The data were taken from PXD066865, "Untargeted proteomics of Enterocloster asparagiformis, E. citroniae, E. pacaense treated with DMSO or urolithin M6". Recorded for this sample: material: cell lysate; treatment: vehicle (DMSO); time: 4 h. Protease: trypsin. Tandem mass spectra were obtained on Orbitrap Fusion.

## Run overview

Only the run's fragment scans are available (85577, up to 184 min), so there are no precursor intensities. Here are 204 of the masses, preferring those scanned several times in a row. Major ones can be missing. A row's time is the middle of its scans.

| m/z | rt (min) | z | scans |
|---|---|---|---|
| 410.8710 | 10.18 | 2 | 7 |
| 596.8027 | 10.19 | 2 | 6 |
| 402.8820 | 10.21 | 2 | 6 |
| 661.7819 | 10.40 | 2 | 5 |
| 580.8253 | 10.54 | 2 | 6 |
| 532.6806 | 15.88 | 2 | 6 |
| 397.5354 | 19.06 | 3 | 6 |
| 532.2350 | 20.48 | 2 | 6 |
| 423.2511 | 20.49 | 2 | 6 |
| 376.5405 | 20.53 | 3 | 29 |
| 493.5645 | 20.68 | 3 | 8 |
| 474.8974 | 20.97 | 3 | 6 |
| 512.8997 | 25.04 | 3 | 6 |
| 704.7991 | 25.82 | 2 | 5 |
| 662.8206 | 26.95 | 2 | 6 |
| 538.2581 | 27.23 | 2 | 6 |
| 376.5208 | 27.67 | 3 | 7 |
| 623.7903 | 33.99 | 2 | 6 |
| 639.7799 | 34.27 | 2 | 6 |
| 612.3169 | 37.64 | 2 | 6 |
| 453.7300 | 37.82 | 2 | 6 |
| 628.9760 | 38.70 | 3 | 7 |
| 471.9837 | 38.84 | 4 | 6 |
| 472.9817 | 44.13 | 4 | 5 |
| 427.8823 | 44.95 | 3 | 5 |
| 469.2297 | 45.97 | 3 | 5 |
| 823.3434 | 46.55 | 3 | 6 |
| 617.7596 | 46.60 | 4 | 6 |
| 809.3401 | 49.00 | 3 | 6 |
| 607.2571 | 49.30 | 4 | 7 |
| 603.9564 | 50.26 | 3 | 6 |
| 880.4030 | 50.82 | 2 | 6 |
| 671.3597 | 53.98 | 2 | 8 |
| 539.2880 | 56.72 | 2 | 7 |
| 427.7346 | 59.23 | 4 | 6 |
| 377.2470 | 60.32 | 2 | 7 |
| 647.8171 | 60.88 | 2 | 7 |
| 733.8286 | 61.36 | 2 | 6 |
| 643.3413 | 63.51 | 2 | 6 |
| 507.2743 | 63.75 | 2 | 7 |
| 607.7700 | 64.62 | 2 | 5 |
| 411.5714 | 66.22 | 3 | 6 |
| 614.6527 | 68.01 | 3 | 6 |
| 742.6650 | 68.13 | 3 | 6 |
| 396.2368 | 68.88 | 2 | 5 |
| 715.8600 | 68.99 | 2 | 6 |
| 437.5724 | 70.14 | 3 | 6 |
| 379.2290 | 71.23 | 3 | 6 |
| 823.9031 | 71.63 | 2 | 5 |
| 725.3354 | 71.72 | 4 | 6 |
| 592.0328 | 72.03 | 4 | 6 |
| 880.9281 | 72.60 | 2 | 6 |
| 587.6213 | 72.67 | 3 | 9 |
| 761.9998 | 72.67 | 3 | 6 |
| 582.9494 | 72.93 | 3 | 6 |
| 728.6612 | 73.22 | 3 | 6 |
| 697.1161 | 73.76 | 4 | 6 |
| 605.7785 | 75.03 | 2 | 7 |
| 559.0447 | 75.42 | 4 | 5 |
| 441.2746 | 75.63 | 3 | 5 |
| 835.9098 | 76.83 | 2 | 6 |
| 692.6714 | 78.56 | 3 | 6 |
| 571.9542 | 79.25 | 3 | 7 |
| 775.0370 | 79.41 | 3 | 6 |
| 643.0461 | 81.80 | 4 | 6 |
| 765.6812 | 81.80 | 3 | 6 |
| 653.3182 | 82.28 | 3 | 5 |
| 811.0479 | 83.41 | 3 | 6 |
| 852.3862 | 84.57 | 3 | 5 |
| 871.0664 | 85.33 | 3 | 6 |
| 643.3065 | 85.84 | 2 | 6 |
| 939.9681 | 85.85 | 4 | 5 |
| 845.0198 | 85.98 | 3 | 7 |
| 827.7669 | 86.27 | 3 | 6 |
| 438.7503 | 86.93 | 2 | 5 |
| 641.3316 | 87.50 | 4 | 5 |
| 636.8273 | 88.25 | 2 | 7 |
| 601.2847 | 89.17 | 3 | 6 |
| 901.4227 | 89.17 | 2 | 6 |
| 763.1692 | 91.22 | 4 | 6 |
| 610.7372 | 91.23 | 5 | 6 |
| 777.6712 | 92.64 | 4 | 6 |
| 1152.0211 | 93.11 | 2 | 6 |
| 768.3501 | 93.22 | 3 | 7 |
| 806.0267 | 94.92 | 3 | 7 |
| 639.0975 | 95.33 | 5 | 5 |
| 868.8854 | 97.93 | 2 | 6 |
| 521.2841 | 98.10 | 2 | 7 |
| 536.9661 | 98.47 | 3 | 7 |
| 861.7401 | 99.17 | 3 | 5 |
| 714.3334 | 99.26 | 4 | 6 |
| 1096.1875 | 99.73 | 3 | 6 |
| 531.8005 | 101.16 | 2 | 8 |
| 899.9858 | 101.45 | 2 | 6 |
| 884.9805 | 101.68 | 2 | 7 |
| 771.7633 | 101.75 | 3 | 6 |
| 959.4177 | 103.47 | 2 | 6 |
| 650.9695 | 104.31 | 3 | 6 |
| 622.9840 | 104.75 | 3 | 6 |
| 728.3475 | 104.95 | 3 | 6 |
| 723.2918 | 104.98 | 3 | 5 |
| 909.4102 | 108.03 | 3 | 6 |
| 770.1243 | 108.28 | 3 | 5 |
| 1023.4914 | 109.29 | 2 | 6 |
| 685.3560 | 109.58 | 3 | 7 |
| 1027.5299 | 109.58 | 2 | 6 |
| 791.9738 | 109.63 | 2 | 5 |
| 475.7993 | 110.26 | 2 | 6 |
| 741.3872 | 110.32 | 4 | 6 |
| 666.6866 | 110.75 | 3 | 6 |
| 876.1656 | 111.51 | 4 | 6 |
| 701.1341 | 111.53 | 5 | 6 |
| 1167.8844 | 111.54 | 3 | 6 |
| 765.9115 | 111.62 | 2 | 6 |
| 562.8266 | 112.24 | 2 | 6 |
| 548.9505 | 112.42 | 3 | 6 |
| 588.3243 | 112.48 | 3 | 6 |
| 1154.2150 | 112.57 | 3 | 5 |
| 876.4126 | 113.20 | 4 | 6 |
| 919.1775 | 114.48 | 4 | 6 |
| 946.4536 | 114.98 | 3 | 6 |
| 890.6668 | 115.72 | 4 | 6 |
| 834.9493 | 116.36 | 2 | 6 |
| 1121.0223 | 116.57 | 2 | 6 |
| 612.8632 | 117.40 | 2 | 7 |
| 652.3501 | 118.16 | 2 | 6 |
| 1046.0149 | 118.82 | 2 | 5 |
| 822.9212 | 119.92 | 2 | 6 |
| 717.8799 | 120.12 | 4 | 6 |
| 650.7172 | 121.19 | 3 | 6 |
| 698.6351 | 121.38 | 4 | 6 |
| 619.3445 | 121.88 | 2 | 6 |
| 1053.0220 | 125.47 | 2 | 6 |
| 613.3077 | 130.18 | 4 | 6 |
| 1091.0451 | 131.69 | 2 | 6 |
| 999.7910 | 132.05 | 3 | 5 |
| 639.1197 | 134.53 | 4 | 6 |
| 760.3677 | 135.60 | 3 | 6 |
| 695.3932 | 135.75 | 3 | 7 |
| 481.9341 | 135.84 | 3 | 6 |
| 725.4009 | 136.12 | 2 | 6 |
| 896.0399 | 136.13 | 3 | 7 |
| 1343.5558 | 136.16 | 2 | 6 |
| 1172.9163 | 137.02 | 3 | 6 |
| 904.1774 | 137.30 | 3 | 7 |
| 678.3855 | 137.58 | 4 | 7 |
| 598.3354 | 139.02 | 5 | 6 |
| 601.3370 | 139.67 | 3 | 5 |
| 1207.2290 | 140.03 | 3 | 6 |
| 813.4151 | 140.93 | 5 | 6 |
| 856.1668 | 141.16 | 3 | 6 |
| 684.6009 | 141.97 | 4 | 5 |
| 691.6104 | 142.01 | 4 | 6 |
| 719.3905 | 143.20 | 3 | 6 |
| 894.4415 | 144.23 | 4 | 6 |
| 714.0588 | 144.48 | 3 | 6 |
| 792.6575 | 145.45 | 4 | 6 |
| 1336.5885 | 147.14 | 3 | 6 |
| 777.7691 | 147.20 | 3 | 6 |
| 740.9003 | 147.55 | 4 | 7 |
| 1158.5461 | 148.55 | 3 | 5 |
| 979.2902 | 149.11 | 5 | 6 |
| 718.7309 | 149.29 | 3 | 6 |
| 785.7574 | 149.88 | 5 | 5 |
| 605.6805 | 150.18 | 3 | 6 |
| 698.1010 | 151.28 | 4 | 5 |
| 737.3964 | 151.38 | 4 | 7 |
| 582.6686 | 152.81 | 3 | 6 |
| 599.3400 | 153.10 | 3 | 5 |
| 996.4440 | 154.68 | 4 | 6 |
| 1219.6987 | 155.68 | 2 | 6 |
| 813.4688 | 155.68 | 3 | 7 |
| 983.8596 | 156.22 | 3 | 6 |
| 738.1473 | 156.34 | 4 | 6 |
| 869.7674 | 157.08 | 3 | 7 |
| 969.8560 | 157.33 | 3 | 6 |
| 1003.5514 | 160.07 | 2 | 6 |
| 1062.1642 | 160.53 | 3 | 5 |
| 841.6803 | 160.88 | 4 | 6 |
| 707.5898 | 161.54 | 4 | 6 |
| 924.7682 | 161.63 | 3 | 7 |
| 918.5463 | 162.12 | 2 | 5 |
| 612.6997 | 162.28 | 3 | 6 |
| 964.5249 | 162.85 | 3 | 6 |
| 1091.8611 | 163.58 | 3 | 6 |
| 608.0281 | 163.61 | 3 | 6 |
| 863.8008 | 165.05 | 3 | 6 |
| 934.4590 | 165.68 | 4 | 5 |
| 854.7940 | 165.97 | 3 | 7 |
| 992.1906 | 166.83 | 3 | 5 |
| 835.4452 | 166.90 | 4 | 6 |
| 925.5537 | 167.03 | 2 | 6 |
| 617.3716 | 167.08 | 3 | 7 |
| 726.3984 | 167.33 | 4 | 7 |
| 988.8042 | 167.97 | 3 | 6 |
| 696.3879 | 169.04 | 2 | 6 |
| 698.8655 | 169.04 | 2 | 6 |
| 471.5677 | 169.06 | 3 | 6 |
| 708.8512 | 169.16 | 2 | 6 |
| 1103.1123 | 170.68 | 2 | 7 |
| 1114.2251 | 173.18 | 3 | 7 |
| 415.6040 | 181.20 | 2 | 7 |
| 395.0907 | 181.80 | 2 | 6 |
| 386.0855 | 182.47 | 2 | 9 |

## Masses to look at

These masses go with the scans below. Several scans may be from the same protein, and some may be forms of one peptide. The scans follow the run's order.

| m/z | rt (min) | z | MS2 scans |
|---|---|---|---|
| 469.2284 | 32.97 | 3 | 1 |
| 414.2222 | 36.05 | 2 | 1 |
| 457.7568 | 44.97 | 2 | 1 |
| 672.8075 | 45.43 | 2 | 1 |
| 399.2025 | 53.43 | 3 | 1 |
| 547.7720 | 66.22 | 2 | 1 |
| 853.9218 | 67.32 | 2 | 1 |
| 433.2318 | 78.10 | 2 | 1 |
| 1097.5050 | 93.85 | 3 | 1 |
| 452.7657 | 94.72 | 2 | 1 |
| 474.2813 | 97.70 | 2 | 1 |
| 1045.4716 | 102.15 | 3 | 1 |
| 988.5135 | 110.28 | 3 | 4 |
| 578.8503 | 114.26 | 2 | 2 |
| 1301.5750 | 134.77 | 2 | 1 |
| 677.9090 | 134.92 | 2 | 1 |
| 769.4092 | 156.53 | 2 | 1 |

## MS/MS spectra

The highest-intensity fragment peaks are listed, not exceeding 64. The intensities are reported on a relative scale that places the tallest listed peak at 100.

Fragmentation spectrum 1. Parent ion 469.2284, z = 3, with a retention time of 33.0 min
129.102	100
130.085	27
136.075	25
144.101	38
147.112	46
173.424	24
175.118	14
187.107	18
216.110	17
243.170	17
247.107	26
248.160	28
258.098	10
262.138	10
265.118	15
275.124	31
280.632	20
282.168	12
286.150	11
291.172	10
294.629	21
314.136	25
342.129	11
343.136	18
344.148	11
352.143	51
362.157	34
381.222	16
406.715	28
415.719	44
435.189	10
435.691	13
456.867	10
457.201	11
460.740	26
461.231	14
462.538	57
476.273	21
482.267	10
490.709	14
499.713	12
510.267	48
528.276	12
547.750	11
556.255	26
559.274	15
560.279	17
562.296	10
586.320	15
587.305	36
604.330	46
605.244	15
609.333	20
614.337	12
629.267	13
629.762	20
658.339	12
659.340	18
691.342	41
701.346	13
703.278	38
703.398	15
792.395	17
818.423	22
Annotated peaks: {"y1-H2O": 129.102, "b6²⁺": 352.143, "y5": 604.330, "y1": 147.112, "b6": 703.278, "y5-NH3": 587.305, "b3": 362.157, "b2": 275.124, "y1-NH3": 130.085, "int SPE": 314.136, "y7": 818.423, "b5²⁺": 294.629, "y4": 476.273, "b6-H2O²⁺": 343.136, "y6": 703.398, "y5-H2O": 586.320, "b3-H2O": 344.148, "int PED": 342.129}
Suggested sequence: HHSPEDVQETVK
Assignment confidence: high
Source protein: UDP-N-acetylmuramoyl-tripeptide--D-alanyl-D-alanine ligase (murF, A0AA41K794, Enterocloster citroniae)

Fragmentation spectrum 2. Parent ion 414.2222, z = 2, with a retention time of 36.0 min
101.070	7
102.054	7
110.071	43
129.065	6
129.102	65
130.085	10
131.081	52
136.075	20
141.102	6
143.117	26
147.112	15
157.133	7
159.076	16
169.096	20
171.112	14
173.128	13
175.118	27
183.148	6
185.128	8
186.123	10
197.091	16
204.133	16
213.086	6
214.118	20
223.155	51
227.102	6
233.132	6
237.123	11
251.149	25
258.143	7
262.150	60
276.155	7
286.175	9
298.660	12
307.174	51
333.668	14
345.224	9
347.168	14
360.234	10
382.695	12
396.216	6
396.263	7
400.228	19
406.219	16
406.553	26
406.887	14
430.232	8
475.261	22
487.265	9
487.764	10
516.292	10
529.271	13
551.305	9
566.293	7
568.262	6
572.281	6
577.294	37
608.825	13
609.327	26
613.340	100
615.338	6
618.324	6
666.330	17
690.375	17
Annotated peaks: {"y2": 262.150, "a2": 223.155, "imm(H)": 110.071, "y5": 577.294, "y1": 175.118, "b2": 251.149, "y6": 690.375, "y4-NH3²⁺": 237.123, "b5": 566.293}
Suggested sequence: HISLDSR
Assignment confidence: fairly high
Source protein: UDP-N-acetylmuramoyl-tripeptide--D-alanyl-D-alanine ligase (murF, A0AA41K794, Enterocloster citroniae)

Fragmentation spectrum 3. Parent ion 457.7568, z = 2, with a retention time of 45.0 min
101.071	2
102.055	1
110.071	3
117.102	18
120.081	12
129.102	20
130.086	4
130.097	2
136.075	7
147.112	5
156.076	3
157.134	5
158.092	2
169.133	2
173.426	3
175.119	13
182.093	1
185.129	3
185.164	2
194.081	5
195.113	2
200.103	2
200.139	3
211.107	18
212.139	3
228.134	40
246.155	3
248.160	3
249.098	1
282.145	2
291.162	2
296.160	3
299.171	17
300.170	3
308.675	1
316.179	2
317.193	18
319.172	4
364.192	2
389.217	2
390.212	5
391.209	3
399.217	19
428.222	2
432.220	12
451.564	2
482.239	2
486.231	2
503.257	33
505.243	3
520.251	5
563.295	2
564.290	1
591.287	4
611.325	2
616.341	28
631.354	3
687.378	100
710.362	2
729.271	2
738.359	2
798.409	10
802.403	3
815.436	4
Annotated peaks: {"y7": 687.378, "b2": 228.134, "y5": 503.257, "y6": 616.341, "y8-H2O²⁺": 399.217, "b2-NH3": 211.107, "b3": 299.171, "y1": 175.119, "y4": 432.220, "y8-NH3": 798.409, "int AL-CO": 157.134, "y8": 815.436, "a2": 200.139, "int AL": 185.129, "y5-NH3": 486.231, "int QA": 200.103, "y1-NH3": 158.092, "b3-NH3": 282.145, "imm(Q)": 101.071, "y6²⁺": 308.675}
Suggested sequence: VQALAAADR
Assignment confidence: low
Other contenders: QVALAAADR - very low
Two adjacent residues could be the other way round.
Likely co-fragmented peptide: RYAEAFKNVDR [z=3] - y3 389.217, b3 391.209, b4 520.251, b5 591.287, y5 631.354, b6 738.359

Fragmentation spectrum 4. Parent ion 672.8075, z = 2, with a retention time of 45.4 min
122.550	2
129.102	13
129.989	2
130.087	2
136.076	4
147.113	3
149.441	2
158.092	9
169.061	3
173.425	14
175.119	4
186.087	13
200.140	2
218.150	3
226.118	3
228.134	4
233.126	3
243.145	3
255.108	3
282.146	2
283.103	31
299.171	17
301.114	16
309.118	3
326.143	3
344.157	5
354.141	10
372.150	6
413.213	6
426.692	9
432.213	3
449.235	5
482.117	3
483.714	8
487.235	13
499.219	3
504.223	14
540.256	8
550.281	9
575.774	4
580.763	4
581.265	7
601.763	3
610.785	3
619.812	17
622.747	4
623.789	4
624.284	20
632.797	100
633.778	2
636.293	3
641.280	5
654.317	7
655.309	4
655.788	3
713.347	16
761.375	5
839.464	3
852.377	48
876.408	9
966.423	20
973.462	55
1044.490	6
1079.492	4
Annotated peaks: {"y8": 973.462, "b3-H2O": 283.103, "y6": 713.347, "b3": 301.114, "y1-H2O": 129.102, "y8²⁺": 487.235, "b4-H2O": 354.141, "y7": 876.408, "y5": 550.281, "b4": 372.150, "y9": 1044.490, "a4": 344.157, "y4": 449.235, "imm(Y)": 136.076, "b2-H2O": 169.061, "y1": 147.113, "y4-NH3": 432.213, "y1-NH3": 130.087}
Suggested sequence: EGNAPYYTNSTK
Assignment confidence: high
Source protein: Ribonucleoside-triphosphate reductase (ABID13_001421, A0ABV2FUX2, Enterocloster citroniae)

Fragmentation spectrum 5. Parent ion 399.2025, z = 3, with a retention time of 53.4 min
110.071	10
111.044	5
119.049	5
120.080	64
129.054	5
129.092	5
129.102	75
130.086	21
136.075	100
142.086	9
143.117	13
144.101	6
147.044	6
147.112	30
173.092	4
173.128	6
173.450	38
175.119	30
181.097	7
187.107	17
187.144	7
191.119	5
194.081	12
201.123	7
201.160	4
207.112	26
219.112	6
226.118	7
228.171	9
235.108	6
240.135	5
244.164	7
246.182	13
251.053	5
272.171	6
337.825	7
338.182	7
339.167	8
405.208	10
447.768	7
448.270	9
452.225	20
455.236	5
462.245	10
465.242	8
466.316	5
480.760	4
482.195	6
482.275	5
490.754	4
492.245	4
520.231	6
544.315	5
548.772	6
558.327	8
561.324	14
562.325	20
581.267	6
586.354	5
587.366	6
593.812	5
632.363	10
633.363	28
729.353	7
Annotated peaks: nothing assigned
Suggested sequence: unassigned

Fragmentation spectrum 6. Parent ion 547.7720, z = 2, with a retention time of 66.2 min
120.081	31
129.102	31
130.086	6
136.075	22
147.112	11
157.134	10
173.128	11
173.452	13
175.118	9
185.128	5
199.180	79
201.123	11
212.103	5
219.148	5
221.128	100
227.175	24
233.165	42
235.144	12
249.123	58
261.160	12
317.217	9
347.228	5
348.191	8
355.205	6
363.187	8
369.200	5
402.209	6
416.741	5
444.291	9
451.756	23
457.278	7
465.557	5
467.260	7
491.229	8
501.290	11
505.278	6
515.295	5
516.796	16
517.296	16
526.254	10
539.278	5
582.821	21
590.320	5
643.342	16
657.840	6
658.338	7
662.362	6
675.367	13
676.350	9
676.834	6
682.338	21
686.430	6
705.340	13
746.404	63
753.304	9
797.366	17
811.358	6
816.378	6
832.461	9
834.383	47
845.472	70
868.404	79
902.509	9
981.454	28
Annotated peaks: {"y7": 834.383, "a2": 233.165, "imm(F)": 120.081, "y1-H2O": 129.102, "y8": 981.454, "y6": 705.340, "b2": 261.160, "y1": 147.112, "y8²⁺": 491.229, "y7-H2O": 816.378, "y1-NH3": 130.086, "y3": 347.228}
Suggested sequence: IFEDQDLSK
Assignment confidence: high
Source protein: PylC N-terminal domain-containing protein (ABID13_002332, A0ABV2FXE2, Enterocloster citroniae)
Likely co-fragmented peptide: TFVAQTEGLK [z=2] - b2 249.123, y3 317.217, b3 348.191, y6 675.367, y7 746.404, y8 845.472

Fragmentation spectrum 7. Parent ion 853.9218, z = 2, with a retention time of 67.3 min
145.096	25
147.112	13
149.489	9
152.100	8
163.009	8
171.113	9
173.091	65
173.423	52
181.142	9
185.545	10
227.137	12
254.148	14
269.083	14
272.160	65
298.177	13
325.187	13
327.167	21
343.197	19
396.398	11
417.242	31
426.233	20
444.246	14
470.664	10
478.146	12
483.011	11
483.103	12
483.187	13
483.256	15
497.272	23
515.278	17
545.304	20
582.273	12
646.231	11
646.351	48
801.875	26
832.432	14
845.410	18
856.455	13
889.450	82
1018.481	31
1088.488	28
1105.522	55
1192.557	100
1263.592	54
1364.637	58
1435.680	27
Annotated peaks: {"y11": 1192.557, "y8": 889.450, "b2": 173.091, "b3": 272.160, "y13": 1364.637, "y10": 1105.522, "y12": 1263.592, "y6": 646.351, "y9": 1018.481, "y4": 417.242, "y10-NH3": 1088.488, "y14": 1435.680, "a2": 145.096, "b6-H2O": 497.272, "b5-H2O": 426.233, "y5": 545.304, "b4": 343.197, "p-NH3²⁺": 845.410, "b6": 515.278, "y7": 832.432, "b3-H2O": 254.148, "b5": 444.246, "y1": 147.112, "b4-H2O": 325.187, "int AV": 171.113}
Suggested sequence: TAVATASSEGWTQGNVK
Assignment confidence: high
Source protein: HAD family phosphatase (WMQ36_15010, A0ABV1DAV0, Enterocloster hominis)

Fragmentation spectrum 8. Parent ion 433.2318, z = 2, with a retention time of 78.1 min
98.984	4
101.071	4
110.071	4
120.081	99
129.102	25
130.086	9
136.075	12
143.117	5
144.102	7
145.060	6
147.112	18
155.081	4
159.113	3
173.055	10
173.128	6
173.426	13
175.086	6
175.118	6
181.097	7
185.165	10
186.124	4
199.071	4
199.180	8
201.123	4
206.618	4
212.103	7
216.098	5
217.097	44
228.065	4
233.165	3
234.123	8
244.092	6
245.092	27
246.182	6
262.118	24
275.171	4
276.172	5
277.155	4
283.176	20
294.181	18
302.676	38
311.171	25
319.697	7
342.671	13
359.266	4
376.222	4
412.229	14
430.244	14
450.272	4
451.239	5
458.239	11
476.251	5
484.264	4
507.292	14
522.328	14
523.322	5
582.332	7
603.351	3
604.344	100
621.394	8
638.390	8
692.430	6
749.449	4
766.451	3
Annotated peaks: {"y6": 604.344, "imm(F)": 120.081, "y6²⁺": 302.676, "b2-NH3": 245.092, "y1-H2O": 129.102, "int PGGV": 311.171, "b2": 262.118, "y2": 294.181, "y1": 147.112, "y5": 507.292, "int PGGVF": 458.239, "y1-NH3": 130.086, "a2": 234.123, "int NP": 212.103, "y2-H2O": 276.172, "y3-NH3": 376.222, "y2-NH3": 277.155, "int PG": 155.081, "y4": 450.272}
Suggested sequence: FNPGGVFK
Assignment confidence: fairly high
Source protein: Pyridoxal-dependent decarboxylase, pyridoxal binding domain protein (CLOSTASPAR_01469, C0CWU8, [Clostridium] asparagiforme)

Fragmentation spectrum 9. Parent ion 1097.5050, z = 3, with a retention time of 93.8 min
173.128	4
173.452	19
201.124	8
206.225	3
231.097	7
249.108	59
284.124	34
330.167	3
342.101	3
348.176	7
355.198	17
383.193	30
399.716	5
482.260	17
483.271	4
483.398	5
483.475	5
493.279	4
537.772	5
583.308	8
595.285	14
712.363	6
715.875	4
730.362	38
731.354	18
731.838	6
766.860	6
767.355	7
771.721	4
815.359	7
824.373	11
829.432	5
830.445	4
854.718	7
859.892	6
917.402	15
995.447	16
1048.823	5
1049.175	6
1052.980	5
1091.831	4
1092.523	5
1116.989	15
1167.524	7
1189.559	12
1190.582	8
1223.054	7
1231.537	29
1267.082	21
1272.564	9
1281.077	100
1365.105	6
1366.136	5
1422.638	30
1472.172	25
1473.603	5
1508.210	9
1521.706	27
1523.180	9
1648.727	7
Annotated peaks: {"b24²⁺": 1281.077, "y2": 249.108, "y7": 730.362, "int PAD": 284.124, "int VPAD": 383.193, "b27²⁺": 1422.638, "b23²⁺": 1231.537, "b29²⁺": 1521.706, "b28²⁺": 1472.172, "int PADVV": 482.260, "b19²⁺": 995.447, "b17²⁺": 917.402, "b21²⁺": 1116.989, "b9²⁺": 595.285, "b9": 1189.559, "b15²⁺": 824.373, "b24-NH3²⁺": 1272.564, "int VT": 201.124, "int PADVVT": 583.308, "y2-H2O": 231.097, "b15-H2O²⁺": 815.359, "b22²⁺": 1167.524, "y3": 348.176, "b14²⁺": 766.860, "b16²⁺": 859.892, "y8": 829.432, "b8²⁺": 537.772, "b6²⁺": 399.716, "p-NH3³⁺": 1091.831, "int VT-CO": 173.128, "y3-H2O": 330.167}
Suggested sequence: RRQEEVFEDGSGAADADGVNETQVPADVVTE
Assignment confidence: high
Source protein: DUF6110 family protein (WMQ36_17360, A0ABV1D8N3, Enterocloster hominis)

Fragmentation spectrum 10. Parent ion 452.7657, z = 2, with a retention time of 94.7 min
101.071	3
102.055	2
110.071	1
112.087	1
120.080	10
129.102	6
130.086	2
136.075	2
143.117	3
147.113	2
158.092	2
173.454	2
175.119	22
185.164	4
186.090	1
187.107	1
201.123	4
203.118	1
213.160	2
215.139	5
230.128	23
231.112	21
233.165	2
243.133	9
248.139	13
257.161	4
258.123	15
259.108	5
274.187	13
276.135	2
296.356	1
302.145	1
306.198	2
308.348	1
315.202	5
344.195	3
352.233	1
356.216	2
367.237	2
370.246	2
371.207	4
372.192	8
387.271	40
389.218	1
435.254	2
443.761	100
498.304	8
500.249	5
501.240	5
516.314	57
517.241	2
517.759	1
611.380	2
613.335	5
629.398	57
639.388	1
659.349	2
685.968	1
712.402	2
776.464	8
Annotated peaks: {"p-H2O²⁺": 443.761, "y5": 629.398, "y4": 516.314, "y3": 387.271, "y1": 175.119, "b2-H2O": 258.123, "y2": 274.187, "a2": 248.139, "imm(F)": 120.080, "int LE": 243.133, "y4-H2O": 498.304, "y6": 776.464, "b3-NH3": 372.192, "b4-H2O": 500.249, "b5-H2O": 613.335, "int LE-CO": 215.139, "y5²⁺": 315.202, "b2-NH3": 259.108, "b3-H2O": 371.207, "int LV-CO": 185.164, "y2-NH3": 257.161, "a1": 101.071, "y3-NH3": 370.246, "int LV": 213.160, "y1-NH3": 158.092, "b2": 276.135, "imm(E)": 102.055, "b6-H2O": 712.402, "y5-H2O²⁺": 306.198, "int LEL": 356.216, "b3": 389.218, "imm(R-NH3)": 112.087}
Suggested sequence: QFLELVR
Assignment confidence: high
Source protein: V-type ATP synthase subunit D (atpD, C0DAB4, [Clostridium] asparagiforme)

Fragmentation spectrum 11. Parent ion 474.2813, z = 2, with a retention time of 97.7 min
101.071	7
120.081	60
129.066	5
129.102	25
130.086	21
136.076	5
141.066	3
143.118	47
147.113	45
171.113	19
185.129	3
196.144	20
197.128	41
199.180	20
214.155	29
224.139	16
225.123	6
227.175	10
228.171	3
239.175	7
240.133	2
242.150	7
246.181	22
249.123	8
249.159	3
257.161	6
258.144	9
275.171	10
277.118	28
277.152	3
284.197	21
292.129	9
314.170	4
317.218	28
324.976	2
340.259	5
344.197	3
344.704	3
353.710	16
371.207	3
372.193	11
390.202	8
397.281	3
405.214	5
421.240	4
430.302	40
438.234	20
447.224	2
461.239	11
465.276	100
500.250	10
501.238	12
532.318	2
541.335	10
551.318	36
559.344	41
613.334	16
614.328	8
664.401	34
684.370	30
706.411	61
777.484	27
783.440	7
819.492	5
Annotated peaks: {"p-H2O²⁺": 465.276, "y6": 706.411, "imm(F)": 120.081, "int AV-CO": 143.118, "y1": 147.113, "y5": 559.344, "y4": 430.302, "b6-H2O": 684.370, "a2": 214.155, "y3": 317.218, "int FE": 277.118, "y1-H2O": 129.102, "y2": 246.181, "int LAV": 284.197, "y1-NH3": 130.086, "int AV": 171.113, "y6²⁺": 353.710, "b5-H2O": 613.334, "b2-H2O": 224.139, "b4-NH3": 501.238, "int FELA": 461.239, "b3-NH3": 372.193, "y5-H2O": 541.335, "b4-H2O": 500.250, "int FE-CO": 249.123, "int LFE": 390.202, "b2": 242.150, "a1": 101.071, "b7-H2O": 783.440, "b2-NH3": 225.123, "y7": 819.492, "int ELA": 314.170, "y6-H2O²⁺": 344.704, "b3-H2O": 371.207, "y2-H2O": 228.171, "int LA": 185.129}
Suggested sequence: QLFELAVK
Assignment confidence: high
Source protein: Pyridoxal-dependent decarboxylase, pyridoxal binding domain protein (CLOSTASPAR_01469, C0CWU8, [Clostridium] asparagiforme)

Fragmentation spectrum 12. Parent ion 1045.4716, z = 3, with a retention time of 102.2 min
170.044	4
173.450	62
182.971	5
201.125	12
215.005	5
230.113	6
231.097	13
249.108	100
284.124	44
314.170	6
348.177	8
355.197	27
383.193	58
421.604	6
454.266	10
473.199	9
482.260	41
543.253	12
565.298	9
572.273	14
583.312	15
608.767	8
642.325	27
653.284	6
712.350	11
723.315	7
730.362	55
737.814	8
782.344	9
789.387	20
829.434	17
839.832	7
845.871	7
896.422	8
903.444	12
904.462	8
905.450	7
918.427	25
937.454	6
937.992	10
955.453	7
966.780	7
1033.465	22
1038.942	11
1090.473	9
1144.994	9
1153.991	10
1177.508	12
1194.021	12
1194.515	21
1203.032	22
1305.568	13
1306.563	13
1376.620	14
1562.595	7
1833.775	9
Against scan 9, this peptide measures about 156.10 Da lighter. Shared peaks include that scan's y2, y3, y7 and y8. Shifted by that mass, divided by the ion's charge: scan 9's b9 to 1033.465 (b8 here), b21²⁺ to 1038.942 (b20²⁺ here), b24²⁺ to 1203.032 (b23²⁺ here).
Annotated peaks: {"y2": 249.108, "int VPAD": 383.193, "y7": 730.362, "int PAD": 284.124, "int PADVV": 482.260, "b5": 642.325, "b7": 918.427, "b23²⁺": 1203.032, "b8": 1033.465, "b23-NH3²⁺": 1194.515, "b6": 789.387, "y8": 829.434, "int PADVVT": 583.312, "b13": 1376.620, "b12 M+1": 1306.563, "y2-H2O": 231.097, "b12": 1305.568, "int VT": 201.125, "b23-H2O²⁺": 1194.021, "b4": 543.253, "b10": 1177.508, "b20²⁺": 1038.942, "y7-H2O": 712.350, "b18": 1833.775, "b22-NH3²⁺": 1144.994, "b9": 1090.473, "int NETQ": 473.199, "y3": 348.177, "b11-H2O²⁺": 608.767, "b14-NH3²⁺": 737.814, "int DVV": 314.170, "b12²⁺": 653.284, "int TQ": 230.113}
Suggested sequence: RQEEVFEDGSGAADADGVNETQVPADVVTE
Assignment confidence: high
Source protein: DUF6110 family protein (WMQ36_17360, A0ABV1D8N3, Enterocloster hominis)

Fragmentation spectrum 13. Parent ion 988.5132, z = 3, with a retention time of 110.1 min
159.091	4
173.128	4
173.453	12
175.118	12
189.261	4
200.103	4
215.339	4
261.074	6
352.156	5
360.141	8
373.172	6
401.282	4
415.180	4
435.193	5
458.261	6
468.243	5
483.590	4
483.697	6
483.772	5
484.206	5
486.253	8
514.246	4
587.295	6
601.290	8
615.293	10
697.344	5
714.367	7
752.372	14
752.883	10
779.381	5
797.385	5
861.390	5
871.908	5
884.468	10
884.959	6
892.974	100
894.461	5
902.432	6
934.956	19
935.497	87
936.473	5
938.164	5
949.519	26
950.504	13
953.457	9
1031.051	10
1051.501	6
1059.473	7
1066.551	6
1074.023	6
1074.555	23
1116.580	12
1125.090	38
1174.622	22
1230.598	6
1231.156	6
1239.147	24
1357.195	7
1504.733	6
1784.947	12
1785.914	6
Annotated peaks: nothing assigned
Suggested sequence: not identified

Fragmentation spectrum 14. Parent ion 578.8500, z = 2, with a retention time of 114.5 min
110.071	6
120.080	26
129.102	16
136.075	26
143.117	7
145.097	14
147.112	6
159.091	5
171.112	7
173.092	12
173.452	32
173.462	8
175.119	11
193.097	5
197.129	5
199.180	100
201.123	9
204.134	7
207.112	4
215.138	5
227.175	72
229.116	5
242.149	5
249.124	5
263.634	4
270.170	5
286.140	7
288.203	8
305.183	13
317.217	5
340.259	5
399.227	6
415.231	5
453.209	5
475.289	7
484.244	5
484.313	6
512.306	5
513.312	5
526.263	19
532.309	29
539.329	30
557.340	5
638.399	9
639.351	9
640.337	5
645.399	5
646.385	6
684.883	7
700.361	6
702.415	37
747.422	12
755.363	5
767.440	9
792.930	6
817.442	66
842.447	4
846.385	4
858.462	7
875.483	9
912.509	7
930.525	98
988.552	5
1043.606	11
Annotated peaks: {"a2": 199.180, "y10": 930.525, "b2": 227.175, "y9": 817.442, "y8": 702.415, "y6": 532.309, "y1-H2O": 129.102, "y3": 305.183, "y11": 1043.606, "int LD-CO": 201.123, "int GL-CO": 143.117, "y5": 475.289, "int GL": 171.112, "int LDG": 286.140, "y2": 204.134, "y10-H2O": 912.509, "y1": 147.112, "a5": 484.313, "int LLDG": 399.227, "y7": 645.399, "b3": 340.259, "b5": 512.306, "int LD": 229.116, "int IT": 215.138, "int IT-H2O": 197.129}
Suggested sequence: LLLDGLGGITGK
Assignment confidence: high
Source protein: Ribonucleoside-triphosphate reductase (ABID13_001421, A0ABV2FUX2, Enterocloster citroniae)

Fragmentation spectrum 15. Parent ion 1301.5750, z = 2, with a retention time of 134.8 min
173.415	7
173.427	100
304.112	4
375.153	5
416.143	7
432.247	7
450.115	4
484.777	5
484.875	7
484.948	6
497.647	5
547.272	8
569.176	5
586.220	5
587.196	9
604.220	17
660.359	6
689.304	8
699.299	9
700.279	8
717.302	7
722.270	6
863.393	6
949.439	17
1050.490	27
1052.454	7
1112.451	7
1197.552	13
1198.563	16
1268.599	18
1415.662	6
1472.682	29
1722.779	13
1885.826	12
Annotated peaks: {"y14": 1472.682, "y10": 1050.490, "y12": 1268.599, "b6": 604.220, "y9": 949.439, "y11 M+1": 1198.563, "y11": 1197.552, "y16": 1722.779, "y17": 1885.826, "b7-H2O": 699.299, "b6-NH3": 587.196, "b7-NH3": 700.279, "a7": 689.304, "y5": 547.272, "b7": 717.302, "y4": 432.247, "b10-H2O": 1112.451, "y13": 1415.662, "y6": 660.359, "b4": 375.153, "b6-H2O": 586.220, "b3": 304.112}
Suggested sequence: TSDANDIYSYGFAFTSSDLDDAVK
Assignment confidence: high
Source protein: V-type ATP synthase subunit D (atpD, C0DAB4, [Clostridium] asparagiforme)

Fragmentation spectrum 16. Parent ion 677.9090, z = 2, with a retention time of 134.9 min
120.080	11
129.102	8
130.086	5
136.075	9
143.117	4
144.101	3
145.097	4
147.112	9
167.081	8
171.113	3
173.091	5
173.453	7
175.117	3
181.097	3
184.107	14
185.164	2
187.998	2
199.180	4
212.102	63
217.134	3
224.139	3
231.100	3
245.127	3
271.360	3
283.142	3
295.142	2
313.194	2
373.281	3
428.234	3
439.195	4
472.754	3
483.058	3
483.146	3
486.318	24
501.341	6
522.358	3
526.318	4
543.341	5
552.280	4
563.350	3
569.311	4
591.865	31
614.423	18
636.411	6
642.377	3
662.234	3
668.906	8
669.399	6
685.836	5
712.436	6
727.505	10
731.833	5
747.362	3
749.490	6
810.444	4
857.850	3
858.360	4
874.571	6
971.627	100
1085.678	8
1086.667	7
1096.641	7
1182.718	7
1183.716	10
Annotated peaks: {"y8": 971.627, "int PN": 212.102, "y10²⁺": 591.865, "y8²⁺": 486.318, "y5": 614.423, "int PN-CO": 184.107, "imm(F)": 120.080, "y10 M+1": 1183.716, "y6": 727.505, "y1": 147.112, "y1-H2O": 129.102, "y9": 1085.678, "p-H2O²⁺": 668.906, "y10": 1182.718, "y7": 874.571, "y4": 501.341, "int PFILQL": 712.436, "p-NH3²⁺": 669.399, "y9²⁺": 543.341, "b2": 173.091, "y1-NH3": 130.086, "int PNPFI": 569.311, "a2": 145.097, "int PF": 245.127, "int PF-CO": 217.134, "y3": 373.281}
Suggested sequence: ATPNPFILQLLK
Assignment confidence: high
Source protein: Pyridoxal-dependent decarboxylase, pyridoxal binding domain protein (CLOSTASPAR_01469, C0CWU8, [Clostridium] asparagiforme)

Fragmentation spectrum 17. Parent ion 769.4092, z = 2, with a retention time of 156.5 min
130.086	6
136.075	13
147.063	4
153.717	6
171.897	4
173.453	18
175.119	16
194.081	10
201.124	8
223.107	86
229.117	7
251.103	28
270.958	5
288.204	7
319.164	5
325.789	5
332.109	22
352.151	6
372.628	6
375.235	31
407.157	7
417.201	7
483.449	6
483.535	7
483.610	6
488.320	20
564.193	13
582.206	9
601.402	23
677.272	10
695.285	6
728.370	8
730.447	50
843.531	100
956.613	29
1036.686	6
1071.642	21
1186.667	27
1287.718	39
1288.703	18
Annotated peaks: {"y7": 843.531, "a2": 223.107, "y6": 730.447, "y11": 1287.718, "y3": 375.235, "y8": 956.613, "b2": 251.103, "y10": 1186.667, "y5": 601.402, "int TDD": 332.109, "y9": 1071.642, "y4": 488.320, "y1": 175.119, "imm(Y)": 136.075, "b5-H2O": 564.193, "b6-H2O": 677.272, "b5": 582.206, "int LS": 201.124, "int DI": 229.117, "y2": 288.204, "b6": 695.285, "b3": 352.151}
Suggested sequence: SYTDDIIELLSIR
Assignment confidence: high
Source protein: Ribonucleoside-triphosphate reductase (ABID13_001421, A0ABV2FUX2, Enterocloster citroniae)

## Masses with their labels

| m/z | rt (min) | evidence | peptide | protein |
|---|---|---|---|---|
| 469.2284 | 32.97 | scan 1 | HHSPEDVQETVK | murF |
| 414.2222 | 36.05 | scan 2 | HISLDSR | murF |
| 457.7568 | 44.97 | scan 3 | VQALAAADR (only a guess) | - |
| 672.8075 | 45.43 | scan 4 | EGNAPYYTNSTK | Ribonucleoside-triphosphate reductase (A0ABV2FUX2) |
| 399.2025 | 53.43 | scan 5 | unlabelled | - |
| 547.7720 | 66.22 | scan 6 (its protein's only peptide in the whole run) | IFEDQDLSK | PylC N-terminal domain-containing protein (A0ABV2FXE2) (rests on one peptide) |
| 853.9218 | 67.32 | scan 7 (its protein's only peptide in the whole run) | TAVATASSEGWTQGNVK | HAD family phosphatase (A0ABV1DAV0) (rests on one peptide) |
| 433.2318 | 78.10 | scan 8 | FNPGGVFK | Pyridoxal-dependent decarboxylase, pyridoxal binding domain protein (C0CWU8) |
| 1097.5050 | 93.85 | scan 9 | RRQEEVFEDGSGAADADGVNETQVPADVVTE | DUF6110 family protein (A0ABV1D8N3) |
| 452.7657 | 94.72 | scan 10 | QFLELVR | atpD |
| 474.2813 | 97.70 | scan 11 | QLFELAVK | Pyridoxal-dependent decarboxylase, pyridoxal binding domain protein (C0CWU8) |
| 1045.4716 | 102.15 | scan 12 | RQEEVFEDGSGAADADGVNETQVPADVVTE | DUF6110 family protein (A0ABV1D8N3) |
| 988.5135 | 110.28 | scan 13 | unlabelled | - |
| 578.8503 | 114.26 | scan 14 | LLLDGLGGITGK | Ribonucleoside-triphosphate reductase (A0ABV2FUX2) |
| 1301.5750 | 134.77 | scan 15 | TSDANDIYSYGFAFTSSDLDDAVK | atpD |
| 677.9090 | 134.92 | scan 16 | ATPNPFILQLLK | Pyridoxal-dependent decarboxylase, pyridoxal binding domain protein (C0CWU8) |
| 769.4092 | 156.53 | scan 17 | SYTDDIIELLSIR | Ribonucleoside-triphosphate reductase (A0ABV2FUX2) |

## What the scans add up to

- Scans 1 and 2: 2 peptides of UDP-N-acetylmuramoyl-tripeptide--D-alanyl-D-alanine ligase (murF, A0AA41K794, Enterocloster citroniae). These scans cover residues 28-34 and 72-83 of its 482 residues.
- Scans 4, 14 and 17: 3 peptides of Ribonucleoside-triphosphate reductase (ABID13_001421, A0ABV2FUX2, Enterocloster citroniae). These scans cover residues 33-45, 183-194 and 557-568 of its 688 residues.
- Scans 8, 11 and 16: 3 peptides of Pyridoxal-dependent decarboxylase, pyridoxal binding domain protein (CLOSTASPAR_01469, C0CWU8, [Clostridium] asparagiforme). These scans cover residues 65-76, 151-158 and 216-223 of its 298 residues.
- Scans 9 and 12: 2 peptides of DUF6110 family protein (WMQ36_17360, A0ABV1D8N3, Enterocloster hominis). These scans cover residues 75-105 of its 105 residues.
- Scans 10 and 15: 2 peptides of V-type ATP synthase subunit D (atpD, C0DAB4, [Clostridium] asparagiforme). These scans cover residues 30-36 and 102-125 of its 217 residues.